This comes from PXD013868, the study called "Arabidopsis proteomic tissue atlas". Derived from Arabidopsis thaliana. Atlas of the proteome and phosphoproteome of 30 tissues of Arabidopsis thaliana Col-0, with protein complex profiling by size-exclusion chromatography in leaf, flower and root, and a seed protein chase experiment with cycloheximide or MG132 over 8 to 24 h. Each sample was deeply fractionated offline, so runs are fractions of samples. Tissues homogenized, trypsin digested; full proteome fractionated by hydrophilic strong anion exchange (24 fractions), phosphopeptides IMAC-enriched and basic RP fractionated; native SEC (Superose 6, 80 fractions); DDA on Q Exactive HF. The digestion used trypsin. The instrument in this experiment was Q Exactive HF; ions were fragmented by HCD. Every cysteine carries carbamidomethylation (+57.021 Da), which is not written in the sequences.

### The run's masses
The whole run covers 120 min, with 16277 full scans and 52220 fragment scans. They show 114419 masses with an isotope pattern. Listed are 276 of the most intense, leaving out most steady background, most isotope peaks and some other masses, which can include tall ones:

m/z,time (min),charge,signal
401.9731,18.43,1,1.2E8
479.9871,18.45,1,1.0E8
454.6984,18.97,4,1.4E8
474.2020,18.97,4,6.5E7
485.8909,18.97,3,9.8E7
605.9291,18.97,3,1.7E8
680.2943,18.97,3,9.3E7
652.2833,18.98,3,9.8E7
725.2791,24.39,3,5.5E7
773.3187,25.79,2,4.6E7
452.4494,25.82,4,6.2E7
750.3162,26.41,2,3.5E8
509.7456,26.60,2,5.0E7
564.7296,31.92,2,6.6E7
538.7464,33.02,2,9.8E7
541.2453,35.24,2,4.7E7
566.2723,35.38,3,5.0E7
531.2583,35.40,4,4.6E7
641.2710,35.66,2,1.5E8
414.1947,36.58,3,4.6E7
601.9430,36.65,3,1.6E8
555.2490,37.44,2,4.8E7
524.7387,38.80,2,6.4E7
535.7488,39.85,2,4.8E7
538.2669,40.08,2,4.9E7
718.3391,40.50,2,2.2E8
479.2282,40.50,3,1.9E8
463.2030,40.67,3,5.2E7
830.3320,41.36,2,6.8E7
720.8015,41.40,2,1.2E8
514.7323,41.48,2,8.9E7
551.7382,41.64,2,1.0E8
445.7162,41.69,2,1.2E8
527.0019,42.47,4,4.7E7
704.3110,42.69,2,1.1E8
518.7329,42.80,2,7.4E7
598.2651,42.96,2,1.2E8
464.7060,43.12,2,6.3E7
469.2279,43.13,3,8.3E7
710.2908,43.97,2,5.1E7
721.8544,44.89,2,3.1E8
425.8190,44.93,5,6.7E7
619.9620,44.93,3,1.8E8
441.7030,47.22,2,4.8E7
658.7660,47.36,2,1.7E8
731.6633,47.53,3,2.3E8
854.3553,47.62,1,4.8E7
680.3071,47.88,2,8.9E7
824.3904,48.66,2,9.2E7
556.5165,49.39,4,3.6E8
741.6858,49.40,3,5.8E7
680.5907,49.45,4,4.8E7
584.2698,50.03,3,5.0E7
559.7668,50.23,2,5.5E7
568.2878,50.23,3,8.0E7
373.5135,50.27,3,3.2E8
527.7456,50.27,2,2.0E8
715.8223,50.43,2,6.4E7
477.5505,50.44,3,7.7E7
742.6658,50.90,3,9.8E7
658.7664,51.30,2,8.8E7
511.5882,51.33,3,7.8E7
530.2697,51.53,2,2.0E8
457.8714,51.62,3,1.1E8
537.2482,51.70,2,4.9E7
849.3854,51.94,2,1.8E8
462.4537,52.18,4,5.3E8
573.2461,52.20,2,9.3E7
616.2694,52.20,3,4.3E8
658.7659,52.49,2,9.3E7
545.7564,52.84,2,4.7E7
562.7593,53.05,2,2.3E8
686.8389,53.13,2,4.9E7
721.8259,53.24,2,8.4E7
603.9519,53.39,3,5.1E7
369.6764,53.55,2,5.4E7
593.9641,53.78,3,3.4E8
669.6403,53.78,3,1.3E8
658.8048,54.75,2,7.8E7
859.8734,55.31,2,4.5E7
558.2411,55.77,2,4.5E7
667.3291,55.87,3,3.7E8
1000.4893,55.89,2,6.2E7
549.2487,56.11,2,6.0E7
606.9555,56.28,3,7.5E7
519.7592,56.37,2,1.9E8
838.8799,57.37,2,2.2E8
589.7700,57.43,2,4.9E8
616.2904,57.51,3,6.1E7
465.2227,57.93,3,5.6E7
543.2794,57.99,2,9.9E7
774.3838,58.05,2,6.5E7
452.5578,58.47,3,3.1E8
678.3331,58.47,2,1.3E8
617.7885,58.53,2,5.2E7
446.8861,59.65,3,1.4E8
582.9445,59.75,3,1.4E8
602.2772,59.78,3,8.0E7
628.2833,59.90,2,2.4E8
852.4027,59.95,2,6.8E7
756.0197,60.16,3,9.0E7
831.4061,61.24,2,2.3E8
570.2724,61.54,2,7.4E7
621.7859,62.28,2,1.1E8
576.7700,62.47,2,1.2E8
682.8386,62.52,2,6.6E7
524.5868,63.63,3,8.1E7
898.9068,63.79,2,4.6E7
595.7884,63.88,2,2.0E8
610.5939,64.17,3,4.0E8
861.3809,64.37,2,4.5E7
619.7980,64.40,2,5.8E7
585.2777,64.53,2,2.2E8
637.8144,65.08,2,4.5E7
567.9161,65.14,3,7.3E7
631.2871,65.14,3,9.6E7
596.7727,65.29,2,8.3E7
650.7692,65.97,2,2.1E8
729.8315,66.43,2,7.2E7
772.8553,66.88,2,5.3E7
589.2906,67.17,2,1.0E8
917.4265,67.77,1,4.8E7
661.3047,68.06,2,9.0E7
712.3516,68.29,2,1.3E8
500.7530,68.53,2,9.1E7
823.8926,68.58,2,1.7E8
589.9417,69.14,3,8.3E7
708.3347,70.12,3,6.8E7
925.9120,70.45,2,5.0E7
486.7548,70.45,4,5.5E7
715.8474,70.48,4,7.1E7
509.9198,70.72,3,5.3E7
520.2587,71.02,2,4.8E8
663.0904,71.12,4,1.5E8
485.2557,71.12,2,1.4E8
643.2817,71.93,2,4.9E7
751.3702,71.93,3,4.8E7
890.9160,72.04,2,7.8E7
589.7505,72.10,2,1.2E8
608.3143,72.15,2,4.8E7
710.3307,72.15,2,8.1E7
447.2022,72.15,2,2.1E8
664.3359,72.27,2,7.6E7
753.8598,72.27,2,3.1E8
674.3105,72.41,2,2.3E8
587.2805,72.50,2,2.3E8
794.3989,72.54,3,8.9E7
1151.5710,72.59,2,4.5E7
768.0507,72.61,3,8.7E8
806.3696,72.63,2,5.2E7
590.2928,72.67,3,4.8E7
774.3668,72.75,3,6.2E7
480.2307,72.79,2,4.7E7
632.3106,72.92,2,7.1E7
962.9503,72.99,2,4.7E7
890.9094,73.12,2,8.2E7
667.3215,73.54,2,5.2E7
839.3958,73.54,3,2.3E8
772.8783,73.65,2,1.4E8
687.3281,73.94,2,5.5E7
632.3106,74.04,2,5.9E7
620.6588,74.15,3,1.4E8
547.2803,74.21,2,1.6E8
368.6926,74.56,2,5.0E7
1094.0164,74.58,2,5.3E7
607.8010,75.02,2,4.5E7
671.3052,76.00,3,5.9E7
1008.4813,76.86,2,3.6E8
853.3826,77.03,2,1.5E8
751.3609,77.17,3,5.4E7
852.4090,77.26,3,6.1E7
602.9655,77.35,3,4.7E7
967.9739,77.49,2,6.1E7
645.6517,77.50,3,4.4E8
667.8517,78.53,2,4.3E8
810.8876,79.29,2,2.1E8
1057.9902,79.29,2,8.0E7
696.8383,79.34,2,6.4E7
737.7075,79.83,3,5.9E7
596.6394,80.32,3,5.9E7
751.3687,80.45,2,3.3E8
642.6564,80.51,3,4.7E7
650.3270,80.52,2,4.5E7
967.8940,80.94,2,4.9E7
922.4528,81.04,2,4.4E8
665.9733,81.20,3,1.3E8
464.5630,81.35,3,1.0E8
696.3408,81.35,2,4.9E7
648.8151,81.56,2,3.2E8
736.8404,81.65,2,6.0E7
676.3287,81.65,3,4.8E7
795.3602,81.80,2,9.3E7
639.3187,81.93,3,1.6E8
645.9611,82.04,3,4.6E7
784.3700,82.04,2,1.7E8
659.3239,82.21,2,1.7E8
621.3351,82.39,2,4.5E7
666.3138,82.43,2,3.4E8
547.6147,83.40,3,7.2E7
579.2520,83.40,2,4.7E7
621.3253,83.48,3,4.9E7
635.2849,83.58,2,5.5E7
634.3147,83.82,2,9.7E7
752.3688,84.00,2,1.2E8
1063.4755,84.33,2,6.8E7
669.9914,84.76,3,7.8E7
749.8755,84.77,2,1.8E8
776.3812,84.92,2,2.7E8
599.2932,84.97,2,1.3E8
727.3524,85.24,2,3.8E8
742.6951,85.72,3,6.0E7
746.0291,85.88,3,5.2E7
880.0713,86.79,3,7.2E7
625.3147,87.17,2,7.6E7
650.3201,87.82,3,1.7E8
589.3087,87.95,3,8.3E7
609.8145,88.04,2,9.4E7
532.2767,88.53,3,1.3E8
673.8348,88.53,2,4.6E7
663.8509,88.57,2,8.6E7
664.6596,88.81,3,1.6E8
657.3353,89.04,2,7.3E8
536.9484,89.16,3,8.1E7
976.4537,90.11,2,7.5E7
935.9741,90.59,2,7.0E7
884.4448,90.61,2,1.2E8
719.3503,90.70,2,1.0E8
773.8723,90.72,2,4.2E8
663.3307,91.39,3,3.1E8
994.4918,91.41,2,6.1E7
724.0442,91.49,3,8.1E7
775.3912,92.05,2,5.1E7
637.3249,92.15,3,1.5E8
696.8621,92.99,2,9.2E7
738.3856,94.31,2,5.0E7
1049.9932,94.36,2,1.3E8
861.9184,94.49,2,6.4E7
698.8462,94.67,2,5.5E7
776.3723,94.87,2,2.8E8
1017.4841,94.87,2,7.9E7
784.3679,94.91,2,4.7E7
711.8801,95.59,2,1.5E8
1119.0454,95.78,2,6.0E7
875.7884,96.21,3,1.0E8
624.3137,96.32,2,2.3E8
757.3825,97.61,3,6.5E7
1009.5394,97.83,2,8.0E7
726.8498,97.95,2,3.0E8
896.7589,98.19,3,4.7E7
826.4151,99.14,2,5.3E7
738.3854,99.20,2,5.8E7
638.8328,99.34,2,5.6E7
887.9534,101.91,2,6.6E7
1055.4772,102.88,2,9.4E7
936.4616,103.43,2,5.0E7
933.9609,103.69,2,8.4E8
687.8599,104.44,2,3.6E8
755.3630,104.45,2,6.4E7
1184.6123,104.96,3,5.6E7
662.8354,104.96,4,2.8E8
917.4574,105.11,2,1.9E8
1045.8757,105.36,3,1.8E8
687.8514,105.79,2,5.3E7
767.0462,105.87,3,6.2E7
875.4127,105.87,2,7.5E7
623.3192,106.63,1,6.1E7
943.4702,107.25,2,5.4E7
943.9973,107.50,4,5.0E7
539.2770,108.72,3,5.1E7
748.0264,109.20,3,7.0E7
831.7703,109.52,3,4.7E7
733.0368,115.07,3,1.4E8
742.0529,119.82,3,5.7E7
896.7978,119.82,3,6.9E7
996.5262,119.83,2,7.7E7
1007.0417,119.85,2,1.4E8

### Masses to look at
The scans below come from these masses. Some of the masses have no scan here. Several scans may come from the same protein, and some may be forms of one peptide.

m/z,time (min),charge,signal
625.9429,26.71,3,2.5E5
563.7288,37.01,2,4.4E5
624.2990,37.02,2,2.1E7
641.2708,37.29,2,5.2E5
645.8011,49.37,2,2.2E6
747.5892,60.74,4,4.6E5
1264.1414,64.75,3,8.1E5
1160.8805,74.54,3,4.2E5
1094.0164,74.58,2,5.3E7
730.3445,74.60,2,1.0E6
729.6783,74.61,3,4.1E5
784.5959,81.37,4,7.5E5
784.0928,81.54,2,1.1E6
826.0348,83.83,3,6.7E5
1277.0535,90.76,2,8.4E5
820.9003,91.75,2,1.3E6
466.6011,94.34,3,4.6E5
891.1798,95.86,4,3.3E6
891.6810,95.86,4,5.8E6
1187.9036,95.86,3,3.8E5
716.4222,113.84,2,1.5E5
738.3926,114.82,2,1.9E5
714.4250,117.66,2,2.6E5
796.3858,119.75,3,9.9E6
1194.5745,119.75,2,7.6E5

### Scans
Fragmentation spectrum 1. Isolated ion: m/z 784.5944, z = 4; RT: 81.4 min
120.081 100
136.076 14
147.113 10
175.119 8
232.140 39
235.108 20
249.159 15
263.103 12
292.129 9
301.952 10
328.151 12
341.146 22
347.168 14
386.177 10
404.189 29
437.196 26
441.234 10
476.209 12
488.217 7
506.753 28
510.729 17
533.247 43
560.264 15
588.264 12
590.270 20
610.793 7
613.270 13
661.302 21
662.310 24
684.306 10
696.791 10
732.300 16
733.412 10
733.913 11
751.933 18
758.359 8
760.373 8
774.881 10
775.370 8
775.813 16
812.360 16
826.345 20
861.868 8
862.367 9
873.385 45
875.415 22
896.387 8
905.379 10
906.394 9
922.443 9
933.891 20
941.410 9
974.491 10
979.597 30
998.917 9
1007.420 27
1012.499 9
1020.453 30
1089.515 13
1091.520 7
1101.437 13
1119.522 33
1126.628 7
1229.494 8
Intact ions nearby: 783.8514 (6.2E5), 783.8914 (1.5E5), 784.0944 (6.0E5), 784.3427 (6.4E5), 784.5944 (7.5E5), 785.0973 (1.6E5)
Top hit: RNDFPQDFVFGSATSAYQCEGAAHEDGR picked at isotope +3
Assignment confidence: 99%
Next best: none
From: Beta-glucosidase 16 (BGLU16, Q9M1D0)
Peak identities: y1 = 175.119, y2 = 232.140, y3 = 347.168, y4 = 476.209, y5 = 613.270, y6 = 684.306, y8 = 812.360, y9 = 941.410, y10 = 1101.437, y11 = 1229.494, y12^2 = 696.791, y13^2 = 732.300, y14^2 = 775.813, y15^2 = 826.345, y16^2 = 861.868, y17^2 = 905.379, y18^2 = 933.891, y19^2 = 1007.420, b3 = 386.177, b4 = 533.247, b6 = 758.359, b7 = 873.385, b7^2 = 437.196, b8 = 1020.453, b8^2 = 510.729, b9 = 1119.522, b9^2 = 560.264, b11^2 = 662.310, y19-NH3^2 = 998.917, a9 = 1091.520, internal-AY = 235.108, internal-DF = 263.103, internal-YQ = 292.129, internal-PQD = 341.146, internal-DFPQ = 488.217, imm(F) = 120.081, imm(Y) = 136.076, y16^2 iso1 = 862.367

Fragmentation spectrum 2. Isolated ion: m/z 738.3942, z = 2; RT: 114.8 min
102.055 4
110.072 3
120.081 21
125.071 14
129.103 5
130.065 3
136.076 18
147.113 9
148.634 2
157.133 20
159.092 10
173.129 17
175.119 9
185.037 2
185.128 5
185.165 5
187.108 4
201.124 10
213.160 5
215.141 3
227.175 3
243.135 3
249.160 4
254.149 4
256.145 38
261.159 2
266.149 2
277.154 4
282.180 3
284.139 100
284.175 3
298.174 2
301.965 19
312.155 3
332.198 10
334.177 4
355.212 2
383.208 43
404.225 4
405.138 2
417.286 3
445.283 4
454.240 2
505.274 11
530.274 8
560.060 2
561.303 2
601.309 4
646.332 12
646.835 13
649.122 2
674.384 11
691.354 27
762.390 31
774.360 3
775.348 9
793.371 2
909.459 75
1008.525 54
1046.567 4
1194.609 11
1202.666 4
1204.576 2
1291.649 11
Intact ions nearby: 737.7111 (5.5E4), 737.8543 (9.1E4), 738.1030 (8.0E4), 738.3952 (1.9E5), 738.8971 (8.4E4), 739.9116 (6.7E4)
Top hit: AIPWVFAWTQTR
Assignment confidence: 99%
Next best: none
From: Phosphoenolpyruvate carboxylase 4 (PPC4, Q8GVE8)
Peak identities: y1 = 175.119, y3 = 404.225, y4 = 505.274, y5 = 691.354, y6 = 762.390, y7 = 909.459, y8 = 1008.525, y9 = 1194.609, y10 = 1291.649, y10^2 = 646.332, b2 = 185.128, b3 = 282.180, a2 = 157.133, internal-PW-CO = 256.145, internal-PW = 284.139, internal-PWV = 383.208, internal-PWVF = 530.274, internal-PWVFA = 601.309, imm(F) = 120.081, imm(W) = 159.092, y10^2 iso1 = 646.835

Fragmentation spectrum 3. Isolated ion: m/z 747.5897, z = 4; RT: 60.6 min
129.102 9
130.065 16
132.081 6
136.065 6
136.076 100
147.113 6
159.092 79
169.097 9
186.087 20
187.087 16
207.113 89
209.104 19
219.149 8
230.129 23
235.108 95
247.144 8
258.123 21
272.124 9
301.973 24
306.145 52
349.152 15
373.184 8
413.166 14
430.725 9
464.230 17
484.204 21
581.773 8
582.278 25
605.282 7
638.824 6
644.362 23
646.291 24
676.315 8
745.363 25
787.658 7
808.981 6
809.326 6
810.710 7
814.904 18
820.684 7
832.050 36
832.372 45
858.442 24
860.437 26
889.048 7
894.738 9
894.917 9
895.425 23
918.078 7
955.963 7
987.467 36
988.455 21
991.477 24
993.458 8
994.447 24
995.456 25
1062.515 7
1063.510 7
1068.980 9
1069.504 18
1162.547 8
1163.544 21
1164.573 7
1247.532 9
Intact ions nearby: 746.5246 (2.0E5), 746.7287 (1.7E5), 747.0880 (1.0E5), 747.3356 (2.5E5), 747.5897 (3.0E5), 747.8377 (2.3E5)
Top hit: AYAWGGNEYGQCGEEPLKDEM(ox)GRPVR picked at isotope +2
Assignment confidence: 85%
Next best: none
From: RCC1-like domain-containing protein (At3g02510, A0A654F3G4)
Peak identities: y7 = 860.437, y7^2 = 430.725, y14^2 = 814.904, y15^2 = 894.917, y17^2 = 987.467, y18^2 = 1068.980, y22^3 = 832.050, b2 = 235.108, b3 = 306.145, a2 = 207.113, internal-GQ = 186.087, internal-AW-CO = 230.129, internal-AW = 258.123, internal-YGQ = 349.152, internal-GEEP = 413.166, imm(Y) = 136.076, imm(W) = 159.092, y15^2 iso1 = 895.425

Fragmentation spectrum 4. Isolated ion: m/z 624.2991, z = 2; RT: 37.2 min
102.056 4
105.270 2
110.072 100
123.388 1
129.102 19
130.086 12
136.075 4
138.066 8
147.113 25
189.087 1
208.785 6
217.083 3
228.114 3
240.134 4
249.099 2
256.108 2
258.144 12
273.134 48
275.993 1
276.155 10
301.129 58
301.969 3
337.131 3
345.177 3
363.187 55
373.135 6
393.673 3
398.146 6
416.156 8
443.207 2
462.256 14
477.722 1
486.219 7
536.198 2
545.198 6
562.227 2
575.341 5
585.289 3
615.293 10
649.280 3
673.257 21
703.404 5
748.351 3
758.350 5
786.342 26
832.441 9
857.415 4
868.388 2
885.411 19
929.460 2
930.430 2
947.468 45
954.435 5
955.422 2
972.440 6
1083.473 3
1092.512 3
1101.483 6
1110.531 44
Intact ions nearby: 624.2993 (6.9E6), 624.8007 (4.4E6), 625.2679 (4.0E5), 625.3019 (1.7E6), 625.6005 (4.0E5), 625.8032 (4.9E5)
Top hit: HYDEQLVSEK
Assignment confidence: 99%
Next best: none
From: Phosphoenolpyruvate carboxylase 4 (PPC4, Q8GVE8)
Peak identities: y1 = 147.113, y2 = 276.155, y3 = 363.187, y4 = 462.256, y5 = 575.341, y6 = 703.404, y7 = 832.441, y8 = 947.468, y9 = 1110.531, b2 = 301.129, b3 = 416.156, b4 = 545.198, b5 = 673.257, b5^2 = 337.131, b6 = 786.342, b6^2 = 393.673, b7 = 885.411, b7^2 = 443.207, b8 = 972.440, b9 = 1101.483, y1-H2O = 129.102, y1-NH3 = 130.086, y2-H2O = 258.144, y3-H2O = 345.177, y8-H2O = 929.460, y9-H2O = 1092.512, b3-H2O = 398.146, b7-NH3 = 868.388, b8-H2O = 954.435, b8-NH3 = 955.422, b8-H2O^2 = 477.722, b9-H2O = 1083.473, a2 = 273.134, a6 = 758.350, a7 = 857.415, parent-H2O^2 = 615.293, internal-SE-CO = 189.087, internal-SE = 217.083, internal-DEQ = 373.135, internal-DEQL = 486.219, internal-YDEQ = 536.198, imm(E) = 102.056, imm(H) = 110.072, imm(Y) = 136.075

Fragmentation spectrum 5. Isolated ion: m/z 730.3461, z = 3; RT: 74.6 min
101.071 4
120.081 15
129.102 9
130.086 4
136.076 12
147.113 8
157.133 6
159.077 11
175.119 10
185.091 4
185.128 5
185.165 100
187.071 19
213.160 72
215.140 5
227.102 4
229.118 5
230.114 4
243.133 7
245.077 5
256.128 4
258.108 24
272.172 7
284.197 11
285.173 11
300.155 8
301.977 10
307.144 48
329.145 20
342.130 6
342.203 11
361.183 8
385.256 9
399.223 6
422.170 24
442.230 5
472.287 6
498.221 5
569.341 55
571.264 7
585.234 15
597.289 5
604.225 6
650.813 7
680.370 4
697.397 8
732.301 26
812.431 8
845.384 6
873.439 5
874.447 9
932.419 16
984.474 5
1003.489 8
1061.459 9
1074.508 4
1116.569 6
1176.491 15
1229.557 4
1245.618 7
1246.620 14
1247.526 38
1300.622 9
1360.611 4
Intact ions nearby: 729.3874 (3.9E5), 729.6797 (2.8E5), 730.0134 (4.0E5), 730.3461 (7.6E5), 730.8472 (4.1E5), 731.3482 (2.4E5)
Top hit: DAAALETQSPEDFDQPSPLR picked at isotope +2
Assignment confidence: 98%
Next best: none
From: Sucrose transport protein SUC1 (SUC1, Q39232)
Peak identities: y1 = 175.119, y3 = 385.256, y4 = 472.287, y5 = 569.341, y5^2 = 285.173, y6 = 697.397, y7 = 812.431, y9 = 1074.508, y11 = 1300.622, y11^2 = 650.813, b2 = 187.071, b3 = 258.108, b4 = 329.145, b5 = 442.230, b6 = 571.264, b10 = 984.474, y6-NH3 = 680.370, a2 = 159.077, a3 = 230.114, internal-PED = 342.130, internal-PEDFD = 604.225, imm(Q) = 101.071, imm(F) = 120.081

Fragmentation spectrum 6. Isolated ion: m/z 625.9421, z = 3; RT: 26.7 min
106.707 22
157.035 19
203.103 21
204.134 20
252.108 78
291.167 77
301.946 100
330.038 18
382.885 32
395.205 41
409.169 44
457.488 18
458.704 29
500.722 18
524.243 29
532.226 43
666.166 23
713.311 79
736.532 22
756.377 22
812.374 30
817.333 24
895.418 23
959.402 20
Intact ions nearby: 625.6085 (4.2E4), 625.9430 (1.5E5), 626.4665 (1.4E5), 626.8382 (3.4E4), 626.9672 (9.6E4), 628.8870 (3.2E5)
Top hit: NHNGHQEVM(ox)VGYSDSGK picked at isotope +1
Assignment confidence: 90%
Next best: none
From: Phosphoenolpyruvate carboxylase 4 (PPC4, Q8GVE8)
Peak identities: y2 = 204.134, y3 = 291.167, y7 = 713.311, y8 = 812.374, y9 = 959.402, b2 = 252.108, b7 = 817.333, b7^2 = 409.169, b8^2 = 458.704, b9^2 = 532.226, y9-CH4SO = 895.418

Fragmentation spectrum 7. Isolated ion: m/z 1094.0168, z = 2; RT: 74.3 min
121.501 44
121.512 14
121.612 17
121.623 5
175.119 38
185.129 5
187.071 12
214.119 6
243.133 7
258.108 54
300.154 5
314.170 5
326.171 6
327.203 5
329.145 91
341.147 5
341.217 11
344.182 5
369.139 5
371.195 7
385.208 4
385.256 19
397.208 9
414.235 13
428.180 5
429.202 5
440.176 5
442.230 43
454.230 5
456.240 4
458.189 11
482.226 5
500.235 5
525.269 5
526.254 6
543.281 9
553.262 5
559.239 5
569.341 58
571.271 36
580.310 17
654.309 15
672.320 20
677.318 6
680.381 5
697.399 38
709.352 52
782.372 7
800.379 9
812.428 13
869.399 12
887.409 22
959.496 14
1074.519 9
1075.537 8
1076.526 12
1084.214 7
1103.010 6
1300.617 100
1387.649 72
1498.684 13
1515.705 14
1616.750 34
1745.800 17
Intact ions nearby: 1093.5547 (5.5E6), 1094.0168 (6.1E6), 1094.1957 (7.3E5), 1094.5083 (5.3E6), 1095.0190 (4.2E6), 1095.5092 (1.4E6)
Top hit: DAAALETQSPEDFDQPSPLR
Assignment confidence: 99%
Next best: none
From: Sucrose transport protein SUC1 (SUC1, Q39232)
Peak identities: y1 = 175.119, y3 = 385.256, y5 = 569.341, y6 = 697.399, y7 = 812.428, y8 = 959.496, y9 = 1074.519, y11 = 1300.617, y12 = 1387.649, y13 = 1515.705, y14 = 1616.750, y15 = 1745.800, b2 = 187.071, b3 = 258.108, b4 = 329.145, b5 = 442.230, b6 = 571.271, b7 = 672.320, b8 = 800.379, b9 = 887.409, y13-NH3 = 1498.684, b6-H2O = 553.262, b7-H2O = 654.309, b8-H2O = 782.372, b9-H2O = 869.399, a5 = 414.235, a6 = 543.281, internal-AL = 185.129, internal-AAA = 214.119, internal-LE = 243.133, internal-ALE = 314.170, internal-LET-H2O = 326.171, internal-AAAL = 327.203, internal-DQP = 341.147, internal-LET = 344.182, internal-AALE = 385.208, internal-DQPS = 428.180

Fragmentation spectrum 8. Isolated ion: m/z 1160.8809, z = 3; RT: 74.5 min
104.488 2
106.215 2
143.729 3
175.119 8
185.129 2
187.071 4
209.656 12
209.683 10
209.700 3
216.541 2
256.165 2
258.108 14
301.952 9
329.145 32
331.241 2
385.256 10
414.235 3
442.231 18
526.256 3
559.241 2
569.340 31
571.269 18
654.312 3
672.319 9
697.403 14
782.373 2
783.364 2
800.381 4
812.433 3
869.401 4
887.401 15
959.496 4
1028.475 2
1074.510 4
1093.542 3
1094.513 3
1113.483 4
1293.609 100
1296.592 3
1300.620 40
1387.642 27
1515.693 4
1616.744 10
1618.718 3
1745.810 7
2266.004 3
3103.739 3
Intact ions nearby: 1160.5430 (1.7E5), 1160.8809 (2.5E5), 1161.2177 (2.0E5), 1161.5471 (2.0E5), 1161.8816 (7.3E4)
Compared with scan 7, the neutral mass is about 1293.60 Da heavier. Shared peaks include that scan's y7, y8, y9, y11, y12, y13, y14 and y15.
Top hit: (ac)-M(ox)GAYETEKPTKDAAALETQSPEDFDQPSPLR
Assignment confidence: 85%
Next best: none
From: Sucrose transport protein SUC1 (SUC1, Q39232)
Peak identities: y1 = 175.119, y3 = 385.256, y5 = 569.340, y6 = 697.403, y7 = 812.433, y8 = 959.496, y9 = 1074.510, y11 = 1300.620, y12 = 1387.642, y13 = 1515.693, y14 = 1616.744, y15 = 1745.810, y14-NH3^2 = 800.381, internal-AAL = 256.165, internal-DAA = 258.108, internal-DAAA = 329.145, internal-PTKD = 442.231

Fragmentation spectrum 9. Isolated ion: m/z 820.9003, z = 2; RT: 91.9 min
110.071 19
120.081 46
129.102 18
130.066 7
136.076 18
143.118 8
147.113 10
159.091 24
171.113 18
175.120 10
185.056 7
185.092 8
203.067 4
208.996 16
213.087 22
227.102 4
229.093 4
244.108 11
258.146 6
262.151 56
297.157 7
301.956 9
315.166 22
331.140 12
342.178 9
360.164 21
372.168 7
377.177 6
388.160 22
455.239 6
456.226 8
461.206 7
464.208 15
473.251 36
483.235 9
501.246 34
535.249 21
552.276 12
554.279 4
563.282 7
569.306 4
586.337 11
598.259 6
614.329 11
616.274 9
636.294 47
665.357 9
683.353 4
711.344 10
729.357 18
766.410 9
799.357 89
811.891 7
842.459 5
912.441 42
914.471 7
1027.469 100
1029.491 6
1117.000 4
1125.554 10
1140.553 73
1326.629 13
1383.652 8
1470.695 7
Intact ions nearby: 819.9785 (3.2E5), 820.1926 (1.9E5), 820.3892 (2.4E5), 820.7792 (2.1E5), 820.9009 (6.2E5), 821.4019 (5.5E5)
Top hit: IGSGWLDIYTASDSR
Assignment confidence: 99%
Next best: none
From: Phospholipase A1-IIalpha (At1g06250, Q9LNC2)
Peak identities: y1 = 175.120, y2 = 262.151, y3 = 377.177, y4 = 464.208, y5 = 535.249, y6 = 636.294, y7 = 799.357, y8 = 912.441, y9 = 1027.469, y10 = 1140.553, y11 = 1326.629, y12 = 1383.652, y13 = 1470.695, b2 = 171.113, b3 = 258.146, b4 = 315.166, b5 = 501.246, b6 = 614.329, b7 = 729.357, b4-H2O = 297.157, b5-H2O = 483.235, b7-H2O = 711.344, a2 = 143.118, a5 = 473.251, a6 = 586.337, parent-H2O^2 = 811.891, internal-SD-H2O = 185.056, internal-SD = 203.067, internal-GW = 244.108, internal-SGW = 331.140, internal-GSGW = 388.160, imm(Y) = 136.076, imm(W) = 159.091

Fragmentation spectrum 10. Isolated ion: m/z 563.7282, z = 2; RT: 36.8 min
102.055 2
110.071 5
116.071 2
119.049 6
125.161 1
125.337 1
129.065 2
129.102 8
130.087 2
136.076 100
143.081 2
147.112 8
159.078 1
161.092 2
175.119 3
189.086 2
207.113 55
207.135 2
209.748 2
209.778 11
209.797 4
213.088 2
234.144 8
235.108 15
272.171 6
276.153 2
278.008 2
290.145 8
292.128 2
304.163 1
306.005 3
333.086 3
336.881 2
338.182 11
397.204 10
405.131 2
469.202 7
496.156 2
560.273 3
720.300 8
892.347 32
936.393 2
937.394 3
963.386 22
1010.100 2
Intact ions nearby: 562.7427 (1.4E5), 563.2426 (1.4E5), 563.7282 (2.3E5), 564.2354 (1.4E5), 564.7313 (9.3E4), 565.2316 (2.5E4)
Top hit: YAGDCYYSK
Assignment confidence: 99%
Next best: none
From: Phospholipase A1-IIalpha (At1g06250, Q9LNC2)
Peak identities: y1 = 147.112, y2 = 234.144, y3 = 397.204, y4 = 560.273, y5 = 720.300, y7 = 892.347, y8 = 963.386, b2 = 235.108, b3 = 292.128, y1-H2O = 129.102, y1-NH3 = 130.087, a2 = 207.113, internal-AG = 129.065, internal-GDC = 333.086, imm(Y) = 136.076

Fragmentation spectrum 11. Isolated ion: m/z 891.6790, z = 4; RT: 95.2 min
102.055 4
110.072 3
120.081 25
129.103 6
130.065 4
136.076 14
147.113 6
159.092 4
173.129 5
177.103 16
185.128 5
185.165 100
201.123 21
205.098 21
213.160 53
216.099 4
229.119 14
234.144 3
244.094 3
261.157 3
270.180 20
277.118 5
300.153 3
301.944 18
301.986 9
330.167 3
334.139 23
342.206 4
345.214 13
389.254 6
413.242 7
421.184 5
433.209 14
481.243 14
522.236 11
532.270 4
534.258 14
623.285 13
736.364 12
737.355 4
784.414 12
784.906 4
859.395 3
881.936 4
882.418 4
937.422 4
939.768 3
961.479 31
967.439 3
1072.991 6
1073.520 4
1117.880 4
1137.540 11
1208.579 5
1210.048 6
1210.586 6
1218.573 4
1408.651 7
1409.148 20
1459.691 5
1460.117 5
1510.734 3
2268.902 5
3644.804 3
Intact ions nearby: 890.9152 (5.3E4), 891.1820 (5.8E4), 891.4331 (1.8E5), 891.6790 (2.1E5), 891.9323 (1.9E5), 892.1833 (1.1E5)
Top hit: IVGFEVTPN(deam)SVLHEYKEWDENNPQLTTCNK picked at isotope +1
Assignment confidence: 45%
Next best: IVGFEVTPNSVLHEYKEWDENNPQLTTCNK picked at isotope +2 - 30%; IVGFEVTPNSVLHEYKEWDENN(deam)PQLTTCNK picked at isotope +1 - 5%
From: Transmembrane 9 superfamily member 6 (TMN6, Q9C720)
Peak identities, taking the likeliest candidate: y1 = 147.113, y2 = 261.157, y3 = 421.184, y4 = 522.236, y5 = 623.285, y6 = 736.364, y8 = 961.479, y8^2 = 481.243, y19^2 = 1210.048, y23^2 = 1409.148, y23^3 = 939.768, b2 = 213.160, b3 = 270.180, y1-H2O = 129.103, a2 = 185.165, internal-VT-CO = 173.129, internal-GF-CO = 177.103, internal-VT = 201.123, internal-GF = 205.098, internal-EN-CO = 216.099, internal-EV = 229.119, internal-EN = 244.094, internal-FE = 277.118, internal-EVT = 330.167, internal-GFE = 334.139, internal-VGFE = 433.209, imm(E) = 102.055, imm(H) = 110.072, imm(F) = 120.081, imm(Y) = 136.076, imm(W) = 159.092

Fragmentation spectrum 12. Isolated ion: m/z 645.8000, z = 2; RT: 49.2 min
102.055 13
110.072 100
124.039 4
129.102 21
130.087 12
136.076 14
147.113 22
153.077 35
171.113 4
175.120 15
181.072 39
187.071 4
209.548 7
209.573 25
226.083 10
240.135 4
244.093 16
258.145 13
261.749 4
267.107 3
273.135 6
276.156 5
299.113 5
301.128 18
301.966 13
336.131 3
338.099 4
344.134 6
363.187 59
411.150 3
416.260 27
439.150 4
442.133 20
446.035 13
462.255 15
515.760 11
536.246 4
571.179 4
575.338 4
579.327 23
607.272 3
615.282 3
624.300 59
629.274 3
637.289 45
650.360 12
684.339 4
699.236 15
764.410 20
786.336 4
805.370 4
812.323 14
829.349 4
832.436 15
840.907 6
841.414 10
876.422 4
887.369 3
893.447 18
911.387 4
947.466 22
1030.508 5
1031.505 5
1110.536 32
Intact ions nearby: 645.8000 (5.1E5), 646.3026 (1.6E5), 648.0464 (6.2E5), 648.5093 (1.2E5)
Relative to scan 4, the neutral mass is about 43.00 Da heavier. The peaks in common include scan 4's y1, y2, y3, y4, y5, y7, y8 and y9. Moved by the same mass: scan 4's b2 to 344.134, b6 to 829.349.
Top hit: (carb)-HYDEQLVSEK
Assignment confidence: 90%
Next best: none
From: Phosphoenolpyruvate carboxylase 4 (PPC4, Q8GVE8)
Peak identities: y1 = 147.113, y2 = 276.156, y3 = 363.187, y4 = 462.255, y5 = 575.338, y7 = 832.436, y8 = 947.466, y9 = 1110.536, b1 = 181.072, b2 = 344.134, b6 = 829.349, y1-H2O = 129.102, y1-NH3 = 130.087, y2-H2O = 258.145, b5-NH3 = 699.236, b6-NH3 = 812.323, b7-NH3 = 911.387, a1 = 153.077, parent-NH3^2 = 637.289, imm(E) = 102.055, imm(H) = 110.072, imm(Y) = 136.076

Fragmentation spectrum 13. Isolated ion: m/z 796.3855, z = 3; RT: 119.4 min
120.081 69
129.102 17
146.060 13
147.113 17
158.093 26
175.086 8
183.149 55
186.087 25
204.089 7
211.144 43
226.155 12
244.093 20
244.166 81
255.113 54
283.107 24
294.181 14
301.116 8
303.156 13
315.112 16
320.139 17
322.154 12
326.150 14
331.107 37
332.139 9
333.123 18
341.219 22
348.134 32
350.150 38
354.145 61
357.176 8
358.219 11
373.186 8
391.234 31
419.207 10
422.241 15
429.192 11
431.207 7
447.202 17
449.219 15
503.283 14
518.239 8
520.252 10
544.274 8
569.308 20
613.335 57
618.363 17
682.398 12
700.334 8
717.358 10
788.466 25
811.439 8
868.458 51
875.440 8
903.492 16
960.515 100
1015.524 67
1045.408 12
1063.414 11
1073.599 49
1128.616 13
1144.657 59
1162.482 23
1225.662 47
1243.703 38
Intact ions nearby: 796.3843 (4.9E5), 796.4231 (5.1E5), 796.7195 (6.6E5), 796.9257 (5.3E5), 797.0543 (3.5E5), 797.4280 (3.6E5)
Top hit: NADDDEKTSSVPLFGEIFGAFK
Assignment confidence: 98%
Next best: none
From: Sucrose transport protein SUC1 (SUC1, Q39232)
Peak identities: y1 = 147.113, y2 = 294.181, y4 = 422.241, y5 = 569.308, y6 = 682.398, y7 = 811.439, y8 = 868.458, y9 = 1015.524, y10 = 1128.616, y11 = 1225.662, y11^2 = 613.335, b2 = 186.087, b3 = 301.116, b10 = 1063.414, b11 = 1162.482, y1-H2O = 129.102, b3-H2O = 283.107, b10-H2O = 1045.408, a2 = 158.093, internal-PLFGE = 544.274, imm(F) = 120.081

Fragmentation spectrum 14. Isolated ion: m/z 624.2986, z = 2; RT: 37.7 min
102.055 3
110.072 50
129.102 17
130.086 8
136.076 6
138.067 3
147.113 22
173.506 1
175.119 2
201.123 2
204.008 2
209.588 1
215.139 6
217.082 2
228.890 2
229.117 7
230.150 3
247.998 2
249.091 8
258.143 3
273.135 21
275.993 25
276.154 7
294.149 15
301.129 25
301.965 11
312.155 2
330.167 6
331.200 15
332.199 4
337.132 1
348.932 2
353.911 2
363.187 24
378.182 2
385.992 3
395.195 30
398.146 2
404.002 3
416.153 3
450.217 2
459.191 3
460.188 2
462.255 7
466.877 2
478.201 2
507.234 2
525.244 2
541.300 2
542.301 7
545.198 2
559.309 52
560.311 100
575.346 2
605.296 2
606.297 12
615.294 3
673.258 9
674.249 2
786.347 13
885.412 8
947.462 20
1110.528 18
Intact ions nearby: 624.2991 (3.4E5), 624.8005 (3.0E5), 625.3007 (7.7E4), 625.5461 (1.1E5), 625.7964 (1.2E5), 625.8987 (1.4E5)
The same precursor as scan 4. Shared peaks include that scan's b7, y1, y2, y3, y4, y5, y8 and y9.
Top hit: HYDEQLVSEK
Assignment confidence: 99%
Next best: none
From: Phosphoenolpyruvate carboxylase 4 (PPC4, Q8GVE8)
Peak identities: y1 = 147.113, y2 = 276.154, y3 = 363.187, y4 = 462.255, y5 = 575.346, y8 = 947.462, y9 = 1110.528, b2 = 301.129, b3 = 416.153, b4 = 545.198, b5 = 673.258, b5^2 = 337.132, b6 = 786.347, b7 = 885.412, y1-H2O = 129.102, y1-NH3 = 130.086, y2-H2O = 258.143, b3-H2O = 398.146, a2 = 273.135, parent-H2O^2 = 615.294, internal-SE = 217.082, imm(E) = 102.055, imm(H) = 110.072, imm(Y) = 136.076

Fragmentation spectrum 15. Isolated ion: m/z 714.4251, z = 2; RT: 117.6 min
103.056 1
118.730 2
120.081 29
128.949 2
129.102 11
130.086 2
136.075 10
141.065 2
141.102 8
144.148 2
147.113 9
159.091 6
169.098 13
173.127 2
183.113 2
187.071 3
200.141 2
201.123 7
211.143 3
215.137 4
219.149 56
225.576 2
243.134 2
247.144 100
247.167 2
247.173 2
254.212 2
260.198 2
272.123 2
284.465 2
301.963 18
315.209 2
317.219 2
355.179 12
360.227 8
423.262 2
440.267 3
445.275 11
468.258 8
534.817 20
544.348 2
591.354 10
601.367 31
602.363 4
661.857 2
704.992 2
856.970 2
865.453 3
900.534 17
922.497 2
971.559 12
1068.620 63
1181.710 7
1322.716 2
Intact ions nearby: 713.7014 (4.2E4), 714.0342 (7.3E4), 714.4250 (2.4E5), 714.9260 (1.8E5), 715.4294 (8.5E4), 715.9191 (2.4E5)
Top hit: FVLPAWLGVGAGLK
Assignment confidence: 99%
Next best: none
From: Phosphoenolpyruvate carboxylase 4 (PPC4, Q8GVE8)
Peak identities: y1 = 147.113, y2 = 260.198, y3 = 317.219, y5 = 445.275, y6 = 544.348, y7 = 601.367, y9 = 900.534, y10 = 971.559, y11 = 1068.620, y11^2 = 534.817, y12 = 1181.710, y12^2 = 591.354, b2 = 247.144, b3 = 360.227, y1-H2O = 129.102, y1-NH3 = 130.086, a2 = 219.149, internal-PA-CO = 141.102, internal-PA = 169.098, internal-LP = 211.143, internal-PAW = 355.179, internal-LPAW = 468.258, imm(F) = 120.081, imm(W) = 159.091

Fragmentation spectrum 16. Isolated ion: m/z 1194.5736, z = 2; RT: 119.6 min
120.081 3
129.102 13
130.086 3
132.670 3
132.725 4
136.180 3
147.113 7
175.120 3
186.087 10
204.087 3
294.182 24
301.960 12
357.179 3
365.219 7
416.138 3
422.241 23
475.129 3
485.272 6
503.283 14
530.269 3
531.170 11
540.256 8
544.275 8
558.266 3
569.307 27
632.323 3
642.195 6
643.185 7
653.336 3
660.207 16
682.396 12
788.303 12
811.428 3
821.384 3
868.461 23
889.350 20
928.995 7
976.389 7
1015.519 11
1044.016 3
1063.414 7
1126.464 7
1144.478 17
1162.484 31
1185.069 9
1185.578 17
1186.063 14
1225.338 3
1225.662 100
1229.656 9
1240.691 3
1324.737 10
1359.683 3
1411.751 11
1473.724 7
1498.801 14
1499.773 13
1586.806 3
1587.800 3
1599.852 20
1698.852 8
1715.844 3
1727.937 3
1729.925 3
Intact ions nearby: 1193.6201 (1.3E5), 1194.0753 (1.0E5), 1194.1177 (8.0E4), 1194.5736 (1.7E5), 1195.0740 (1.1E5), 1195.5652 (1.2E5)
Top hit: NADDDEKTSSVPLFGEIFGAFK picked at isotope +1
Assignment confidence: 99%
Next best: none
From: Sucrose transport protein SUC1 (SUC1, Q39232)
Peak identities: y1 = 147.113, y2 = 294.182, y3 = 365.219, y4 = 422.241, y5 = 569.307, y6 = 682.396, y7 = 811.428, y8 = 868.461, y9 = 1015.519, y11 = 1225.662, y12 = 1324.737, y13 = 1411.751, y14 = 1498.801, y15 = 1599.852, y16 = 1727.937, y17^2 = 928.995, y19^2 = 1044.016, b2 = 186.087, b4 = 416.138, b5 = 531.170, b6 = 660.207, b7 = 788.303, b8 = 889.350, b9 = 976.389, b10 = 1063.414, b11 = 1162.484, y1-H2O = 129.102, y1-NH3 = 130.086, b6-H2O = 642.195, b6-NH3 = 643.185, b11-H2O = 1144.478, parent-H2O^2 = 1185.069, parent-NH3^2 = 1185.578, internal-DDDE = 475.129, internal-PLFGE = 544.275, imm(F) = 120.081

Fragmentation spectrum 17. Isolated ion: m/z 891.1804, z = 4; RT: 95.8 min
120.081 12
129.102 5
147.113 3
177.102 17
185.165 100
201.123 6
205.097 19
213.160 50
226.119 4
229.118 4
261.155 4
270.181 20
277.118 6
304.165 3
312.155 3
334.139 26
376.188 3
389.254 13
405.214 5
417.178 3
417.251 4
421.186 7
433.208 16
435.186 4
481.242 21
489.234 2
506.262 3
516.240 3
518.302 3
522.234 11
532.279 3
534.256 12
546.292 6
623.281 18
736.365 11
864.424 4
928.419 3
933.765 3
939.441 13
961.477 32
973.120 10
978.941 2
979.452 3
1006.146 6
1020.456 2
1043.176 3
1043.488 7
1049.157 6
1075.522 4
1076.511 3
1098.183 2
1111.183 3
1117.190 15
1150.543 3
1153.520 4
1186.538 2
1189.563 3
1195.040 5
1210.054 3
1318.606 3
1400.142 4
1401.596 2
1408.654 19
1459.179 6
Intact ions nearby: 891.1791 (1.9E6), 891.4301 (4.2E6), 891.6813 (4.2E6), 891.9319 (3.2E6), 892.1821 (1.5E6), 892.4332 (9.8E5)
Top hit: IVGFEVTPNSVLHEYKEWDENNPQLTTCNK
Assignment confidence: 99%
Next best: none
From: Transmembrane 9 superfamily member 6 (TMN6, Q9C720)
Peak identities: y1 = 147.113, y2 = 261.155, y3 = 421.186, y4 = 522.234, y5 = 623.281, y6 = 736.365, y7 = 864.424, y8 = 961.477, y8^2 = 481.242, y9 = 1075.522, y10 = 1189.563, y11 = 1318.606, y16^2 = 1020.456, y18^2 = 1153.520, y19^2 = 1210.054, y23^2 = 1408.654, y23^3 = 939.441, y24^2 = 1459.179, y24^3 = 973.120, y25^3 = 1006.146, y26^3 = 1049.157, y27^3 = 1098.183, y28^3 = 1117.190, b2 = 213.160, b3 = 270.181, b4 = 417.251, b5 = 546.292, y1-H2O = 129.102, y23-NH3^2 = 1400.142, a2 = 185.165, a4 = 389.254, internal-GF-CO = 177.102, internal-VT = 201.123, internal-GF = 205.097, internal-PQ = 226.119, internal-EV = 229.118, internal-FE = 277.118, internal-VGF = 304.165, internal-GFE = 334.139, internal-FEV = 376.188, internal-VGFE = 433.208, imm(F) = 120.081

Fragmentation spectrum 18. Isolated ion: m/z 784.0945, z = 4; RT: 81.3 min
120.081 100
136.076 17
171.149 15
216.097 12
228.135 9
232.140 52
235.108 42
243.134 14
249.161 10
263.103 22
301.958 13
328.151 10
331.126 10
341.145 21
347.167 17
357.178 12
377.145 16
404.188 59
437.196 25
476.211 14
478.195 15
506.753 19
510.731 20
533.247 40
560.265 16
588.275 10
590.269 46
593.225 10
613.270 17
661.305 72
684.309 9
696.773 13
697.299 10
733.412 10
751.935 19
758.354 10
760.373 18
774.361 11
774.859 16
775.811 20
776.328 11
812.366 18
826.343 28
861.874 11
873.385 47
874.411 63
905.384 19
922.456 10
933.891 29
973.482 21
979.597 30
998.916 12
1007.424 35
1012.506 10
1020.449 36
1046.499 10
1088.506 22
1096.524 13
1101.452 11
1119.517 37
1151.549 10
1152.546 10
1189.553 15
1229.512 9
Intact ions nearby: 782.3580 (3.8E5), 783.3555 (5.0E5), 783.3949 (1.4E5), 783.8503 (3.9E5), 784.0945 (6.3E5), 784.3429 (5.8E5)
Top hit: RNDFPQDFVFGSATSAYQCEGAAHEDGR picked at isotope +1
Assignment confidence: 99%
Next best: none
From: Beta-glucosidase 16 (BGLU16, Q9M1D0)
Peak identities: y2 = 232.140, y3 = 347.167, y4 = 476.211, y5 = 613.270, y6 = 684.309, y8 = 812.366, y10 = 1101.452, y11 = 1229.512, y14^2 = 775.811, y15^2 = 826.343, y17^2 = 905.384, y18^2 = 933.891, y19^2 = 1007.424, b4 = 533.247, b6 = 758.354, b7 = 873.385, b7^2 = 437.196, b8 = 1020.449, b8^2 = 510.731, b9 = 1119.517, b9^2 = 560.265, y19-NH3^2 = 998.916, internal-GSA = 216.097, internal-AY = 235.108, internal-DF = 263.103, internal-PQD = 341.145, internal-NDF = 377.145, imm(F) = 120.081, imm(Y) = 136.076

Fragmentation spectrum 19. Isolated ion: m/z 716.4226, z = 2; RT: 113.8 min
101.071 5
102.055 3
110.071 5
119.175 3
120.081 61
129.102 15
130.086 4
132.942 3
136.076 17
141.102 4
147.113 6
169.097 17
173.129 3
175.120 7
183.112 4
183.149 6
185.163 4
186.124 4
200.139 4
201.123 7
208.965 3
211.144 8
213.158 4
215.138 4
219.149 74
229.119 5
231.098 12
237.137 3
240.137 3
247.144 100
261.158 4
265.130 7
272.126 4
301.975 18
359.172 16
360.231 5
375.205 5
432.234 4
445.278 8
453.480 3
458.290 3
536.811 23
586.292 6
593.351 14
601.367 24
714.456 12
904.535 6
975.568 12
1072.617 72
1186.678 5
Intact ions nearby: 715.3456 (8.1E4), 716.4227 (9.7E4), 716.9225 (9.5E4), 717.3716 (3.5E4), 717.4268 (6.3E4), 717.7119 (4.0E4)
Compared with scan 15, the neutral mass is about 3.99 Da heavier. Recurring here: that scan's b2, b3, y1, y5 and y7. Moved by the same mass, divided by the ion's charge: that scan's y9 to 904.535, y10 to 975.568, y11 to 1072.617, y11^2 to 536.811, y12^2 to 593.351.
Top hit: FVLPAW(kyn)LGVGAGLK
Assignment confidence: 90%
Next best: none
From: Phosphoenolpyruvate carboxylase 4 (PPC4, Q8GVE8)
Peak identities: y1 = 147.113, y5 = 445.278, y7 = 601.367, y8 = 714.456, y9 = 904.535, y10 = 975.568, y11 = 1072.617, y11^2 = 536.811, y12^2 = 593.351, b2 = 247.144, b3 = 360.231, y1-H2O = 129.102, y1-NH3 = 130.086, a2 = 219.149, internal-PA-CO = 141.102, internal-PA = 169.097, internal-LP-CO = 183.149, internal-VL-CO = 185.163, internal-LP = 211.144, internal-VL = 213.158, internal-PAW(kyn) = 359.172, internal-AW(kyn)L = 375.205, imm(F) = 120.081

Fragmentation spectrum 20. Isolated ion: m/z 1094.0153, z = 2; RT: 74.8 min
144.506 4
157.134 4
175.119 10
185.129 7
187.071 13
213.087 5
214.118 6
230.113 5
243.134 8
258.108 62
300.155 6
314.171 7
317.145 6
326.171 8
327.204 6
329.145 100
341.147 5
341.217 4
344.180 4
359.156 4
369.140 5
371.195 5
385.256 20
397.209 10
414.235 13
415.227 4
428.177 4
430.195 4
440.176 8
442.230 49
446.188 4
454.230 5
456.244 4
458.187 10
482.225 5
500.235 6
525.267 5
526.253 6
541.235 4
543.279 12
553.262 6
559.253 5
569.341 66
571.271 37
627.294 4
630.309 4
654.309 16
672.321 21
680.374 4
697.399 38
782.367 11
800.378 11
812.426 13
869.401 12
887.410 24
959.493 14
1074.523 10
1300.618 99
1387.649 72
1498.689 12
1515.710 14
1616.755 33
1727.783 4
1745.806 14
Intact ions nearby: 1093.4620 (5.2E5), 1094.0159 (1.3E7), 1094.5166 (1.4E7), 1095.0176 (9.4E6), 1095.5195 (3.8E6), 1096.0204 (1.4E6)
The same precursor as scan 7. Recurring here: scan 7's y7, y8, y9, y11, y12, y13, y14 and y15.
Top hit: DAAALETQSPEDFDQPSPLR
Assignment confidence: 99%
Next best: none
From: Sucrose transport protein SUC1 (SUC1, Q39232)
Peak identities: y1 = 175.119, y3 = 385.256, y5 = 569.341, y6 = 697.399, y7 = 812.426, y8 = 959.493, y9 = 1074.523, y11 = 1300.618, y12 = 1387.649, y13 = 1515.710, y14 = 1616.755, y15 = 1745.806, b2 = 187.071, b3 = 258.108, b4 = 329.145, b5 = 442.230, b6 = 571.271, b7 = 672.321, b8 = 800.378, b9 = 887.410, y6-NH3 = 680.374, y13-NH3 = 1498.689, y15-H2O = 1727.783, b6-H2O = 553.262, b7-H2O = 654.309, b8-H2O = 782.367, b9-H2O = 869.401, a3 = 230.113, a5 = 414.235, a6 = 543.279, internal-AL-CO = 157.134, internal-AL = 185.129, internal-AAA = 214.118, internal-LE = 243.134, internal-ALE = 314.171, internal-TQS = 317.145, internal-LET-H2O = 326.171, internal-AAAL = 327.204, internal-DQP = 341.147, internal-LET = 344.180, internal-ETQ = 359.156, internal-DQPS = 428.177, internal-ETQS = 446.188

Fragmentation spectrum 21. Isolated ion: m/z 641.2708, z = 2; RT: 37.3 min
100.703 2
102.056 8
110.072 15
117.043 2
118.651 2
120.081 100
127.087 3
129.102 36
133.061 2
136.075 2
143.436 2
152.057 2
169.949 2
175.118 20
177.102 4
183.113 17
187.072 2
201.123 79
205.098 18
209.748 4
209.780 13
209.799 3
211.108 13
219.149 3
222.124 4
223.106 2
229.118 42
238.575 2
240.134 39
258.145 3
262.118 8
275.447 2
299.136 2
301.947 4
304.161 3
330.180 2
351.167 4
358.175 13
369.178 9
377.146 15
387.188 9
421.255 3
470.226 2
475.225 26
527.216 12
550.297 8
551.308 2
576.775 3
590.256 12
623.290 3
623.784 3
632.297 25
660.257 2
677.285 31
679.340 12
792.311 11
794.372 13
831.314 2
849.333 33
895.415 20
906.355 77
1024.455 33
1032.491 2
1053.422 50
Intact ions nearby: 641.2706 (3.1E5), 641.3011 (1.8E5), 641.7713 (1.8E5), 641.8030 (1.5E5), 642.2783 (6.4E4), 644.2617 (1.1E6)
Top hit: EVFGGDSDGNER
Assignment confidence: 99%
Next best: none
From: Sucrose transport protein SUC1 (SUC1, Q39232)
Peak identities: y1 = 175.118, y2 = 304.161, y4 = 475.225, y5 = 590.256, y6 = 677.285, y7 = 792.311, y8 = 849.333, y9 = 906.355, y10 = 1053.422, y10^2 = 527.216, b2 = 229.118, y6-NH3 = 660.257, y8-H2O = 831.314, b2-H2O = 211.108, b3-H2O = 358.175, a1 = 102.056, a2 = 201.123, internal-FG-CO = 177.102, internal-FG = 205.098, internal-FGG = 262.118, internal-FGGD = 377.146, imm(F) = 120.081

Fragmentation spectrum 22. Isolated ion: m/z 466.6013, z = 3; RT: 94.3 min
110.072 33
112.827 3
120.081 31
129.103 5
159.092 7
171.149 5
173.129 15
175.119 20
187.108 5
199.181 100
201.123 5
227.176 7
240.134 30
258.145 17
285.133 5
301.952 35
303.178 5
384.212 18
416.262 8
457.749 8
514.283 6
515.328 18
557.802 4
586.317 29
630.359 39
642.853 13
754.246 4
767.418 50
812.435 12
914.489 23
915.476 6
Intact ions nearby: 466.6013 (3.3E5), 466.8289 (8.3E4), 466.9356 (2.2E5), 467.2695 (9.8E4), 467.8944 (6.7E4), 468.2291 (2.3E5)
Top hit: LLGSLFHDVLQR
Assignment confidence: 99%
Next best: none
From: Phosphoenolpyruvate carboxylase 4 (PPC4, Q8GVE8)
Peak identities: y1 = 175.119, y2 = 303.178, y3 = 416.262, y4 = 515.328, y5 = 630.359, y6 = 767.418, y6^2 = 384.212, y7 = 914.489, y7^2 = 457.749, y8^2 = 514.283, y9^2 = 557.802, y10^2 = 586.317, y11^2 = 642.853, b2 = 227.176, a2 = 199.181, internal-SL-CO = 173.129, internal-SL = 201.123, internal-LGS-H2O = 240.134, internal-LGS = 258.145, internal-FH = 285.133, imm(H) = 110.072, imm(F) = 120.081

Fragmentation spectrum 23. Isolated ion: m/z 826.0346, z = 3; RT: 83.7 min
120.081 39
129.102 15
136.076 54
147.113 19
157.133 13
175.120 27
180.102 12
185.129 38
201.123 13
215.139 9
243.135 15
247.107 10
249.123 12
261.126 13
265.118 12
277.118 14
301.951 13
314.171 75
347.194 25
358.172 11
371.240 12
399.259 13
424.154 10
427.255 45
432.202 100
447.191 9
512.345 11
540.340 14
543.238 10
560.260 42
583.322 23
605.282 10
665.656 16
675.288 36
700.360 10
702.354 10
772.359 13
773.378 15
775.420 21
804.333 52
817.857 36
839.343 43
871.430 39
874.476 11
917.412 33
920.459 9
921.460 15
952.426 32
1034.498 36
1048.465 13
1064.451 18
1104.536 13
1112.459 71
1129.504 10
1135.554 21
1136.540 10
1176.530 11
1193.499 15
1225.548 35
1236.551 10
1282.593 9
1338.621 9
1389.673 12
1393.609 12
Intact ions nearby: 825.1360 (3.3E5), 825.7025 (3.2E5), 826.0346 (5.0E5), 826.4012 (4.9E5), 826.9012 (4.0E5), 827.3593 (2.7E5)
Top hit: GDRIENSVYTFEM(ox)LEDQPCR picked at isotope +1
Assignment confidence: 99%
Next best: none
From: Transmembrane 9 superfamily member 6 (TMN6, Q9C720)
Peak identities: y1 = 175.120, y3 = 432.202, y4 = 560.260, y5 = 675.288, y6 = 804.333, y7 = 917.412, y8 = 1064.451, y9 = 1193.499, b7 = 772.359, b8 = 871.430, b9 = 1034.498, b10 = 1135.554, b11 = 1282.593, y4-NH3 = 543.238, internal-FEM(ox) = 424.154, imm(F) = 120.081, imm(Y) = 136.076

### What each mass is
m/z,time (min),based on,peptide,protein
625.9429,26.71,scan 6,NHNGHQEVM(ox)VGYSDSGK picked at isotope +1,PPC4
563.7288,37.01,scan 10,YAGDCYYSK,At1g06250
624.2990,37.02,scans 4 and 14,HYDEQLVSEK,PPC4
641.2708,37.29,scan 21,EVFGGDSDGNER,SUC1
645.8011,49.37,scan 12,(carb)-HYDEQLVSEK,PPC4
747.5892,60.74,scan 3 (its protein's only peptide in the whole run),AYAWGGNEYGQCGEEPLKDEM(ox)GRPVR picked at isotope +2,RCC1-like domain-containing protein (A0A654F3G4) (rests on one peptide)
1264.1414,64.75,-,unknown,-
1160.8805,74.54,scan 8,(ac)-M(ox)GAYETEKPTKDAAALETQSPEDFDQPSPLR,SUC1
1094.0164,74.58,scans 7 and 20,DAAALETQSPEDFDQPSPLR,SUC1
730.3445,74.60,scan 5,DAAALETQSPEDFDQPSPLR picked at isotope +2,SUC1
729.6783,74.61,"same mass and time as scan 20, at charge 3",DAAALETQSPEDFDQPSPLR,SUC1
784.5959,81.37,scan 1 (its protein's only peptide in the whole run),RNDFPQDFVFGSATSAYQCEGAAHEDGR picked at isotope +3,BGLU16 (rests on one peptide)
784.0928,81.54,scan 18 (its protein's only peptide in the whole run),RNDFPQDFVFGSATSAYQCEGAAHEDGR picked at isotope +1,BGLU16 (rests on one peptide)
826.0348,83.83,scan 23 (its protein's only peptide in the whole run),GDRIENSVYTFEM(ox)LEDQPCR picked at isotope +1,TMN6 (rests on one peptide)
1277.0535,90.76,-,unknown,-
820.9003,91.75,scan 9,IGSGWLDIYTASDSR,At1g06250
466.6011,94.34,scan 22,LLGSLFHDVLQR,PPC4
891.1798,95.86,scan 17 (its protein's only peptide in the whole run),IVGFEVTPNSVLHEYKEWDENNPQLTTCNK,TMN6 (rests on one peptide)
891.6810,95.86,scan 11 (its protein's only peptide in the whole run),IVGFEVTPN(deam)SVLHEYKEWDENNPQLTTCNK picked at isotope +1 (uncertain),TMN6 (rests on one peptide)
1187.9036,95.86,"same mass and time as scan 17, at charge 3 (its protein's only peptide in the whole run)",IVGFEVTPNSVLHEYKEWDENNPQLTTCNK,TMN6 (rests on one peptide)
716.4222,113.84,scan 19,FVLPAW(kyn)LGVGAGLK,PPC4
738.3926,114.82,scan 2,AIPWVFAWTQTR,PPC4
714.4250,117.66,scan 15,FVLPAWLGVGAGLK,PPC4
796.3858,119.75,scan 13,NADDDEKTSSVPLFGEIFGAFK,SUC1
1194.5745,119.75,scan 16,NADDDEKTSSVPLFGEIFGAFK picked at isotope +1,SUC1

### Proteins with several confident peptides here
- Scans 2, 4, 6, 12, 14, 15, 19 and 22: 5 peptides of Phosphoenolpyruvate carboxylase 4 (PPC4, Q8GVE8). These scans cover residues 23-34, 683-699, 868-893 and 935-944 of its 1032 residues.
- Scans 5, 7, 8, 13, 16, 20 and 21: 4 peptides of Sucrose transport protein SUC1 (SUC1, Q39232). These scans cover residues 1-31, 256-277 and 311-322 of its 513 residues.
- Scans 9 and 10: 2 peptides of Phospholipase A1-IIalpha (At1g06250, Q9LNC2). These scans cover residues 55-63 and 173-187 of its 423 residues.
- Scans 11, 17 and 23: 2 peptides of Transmembrane 9 superfamily member 6 (TMN6, Q9C720). These scans cover residues 82-101 and 193-222 of its 637 residues.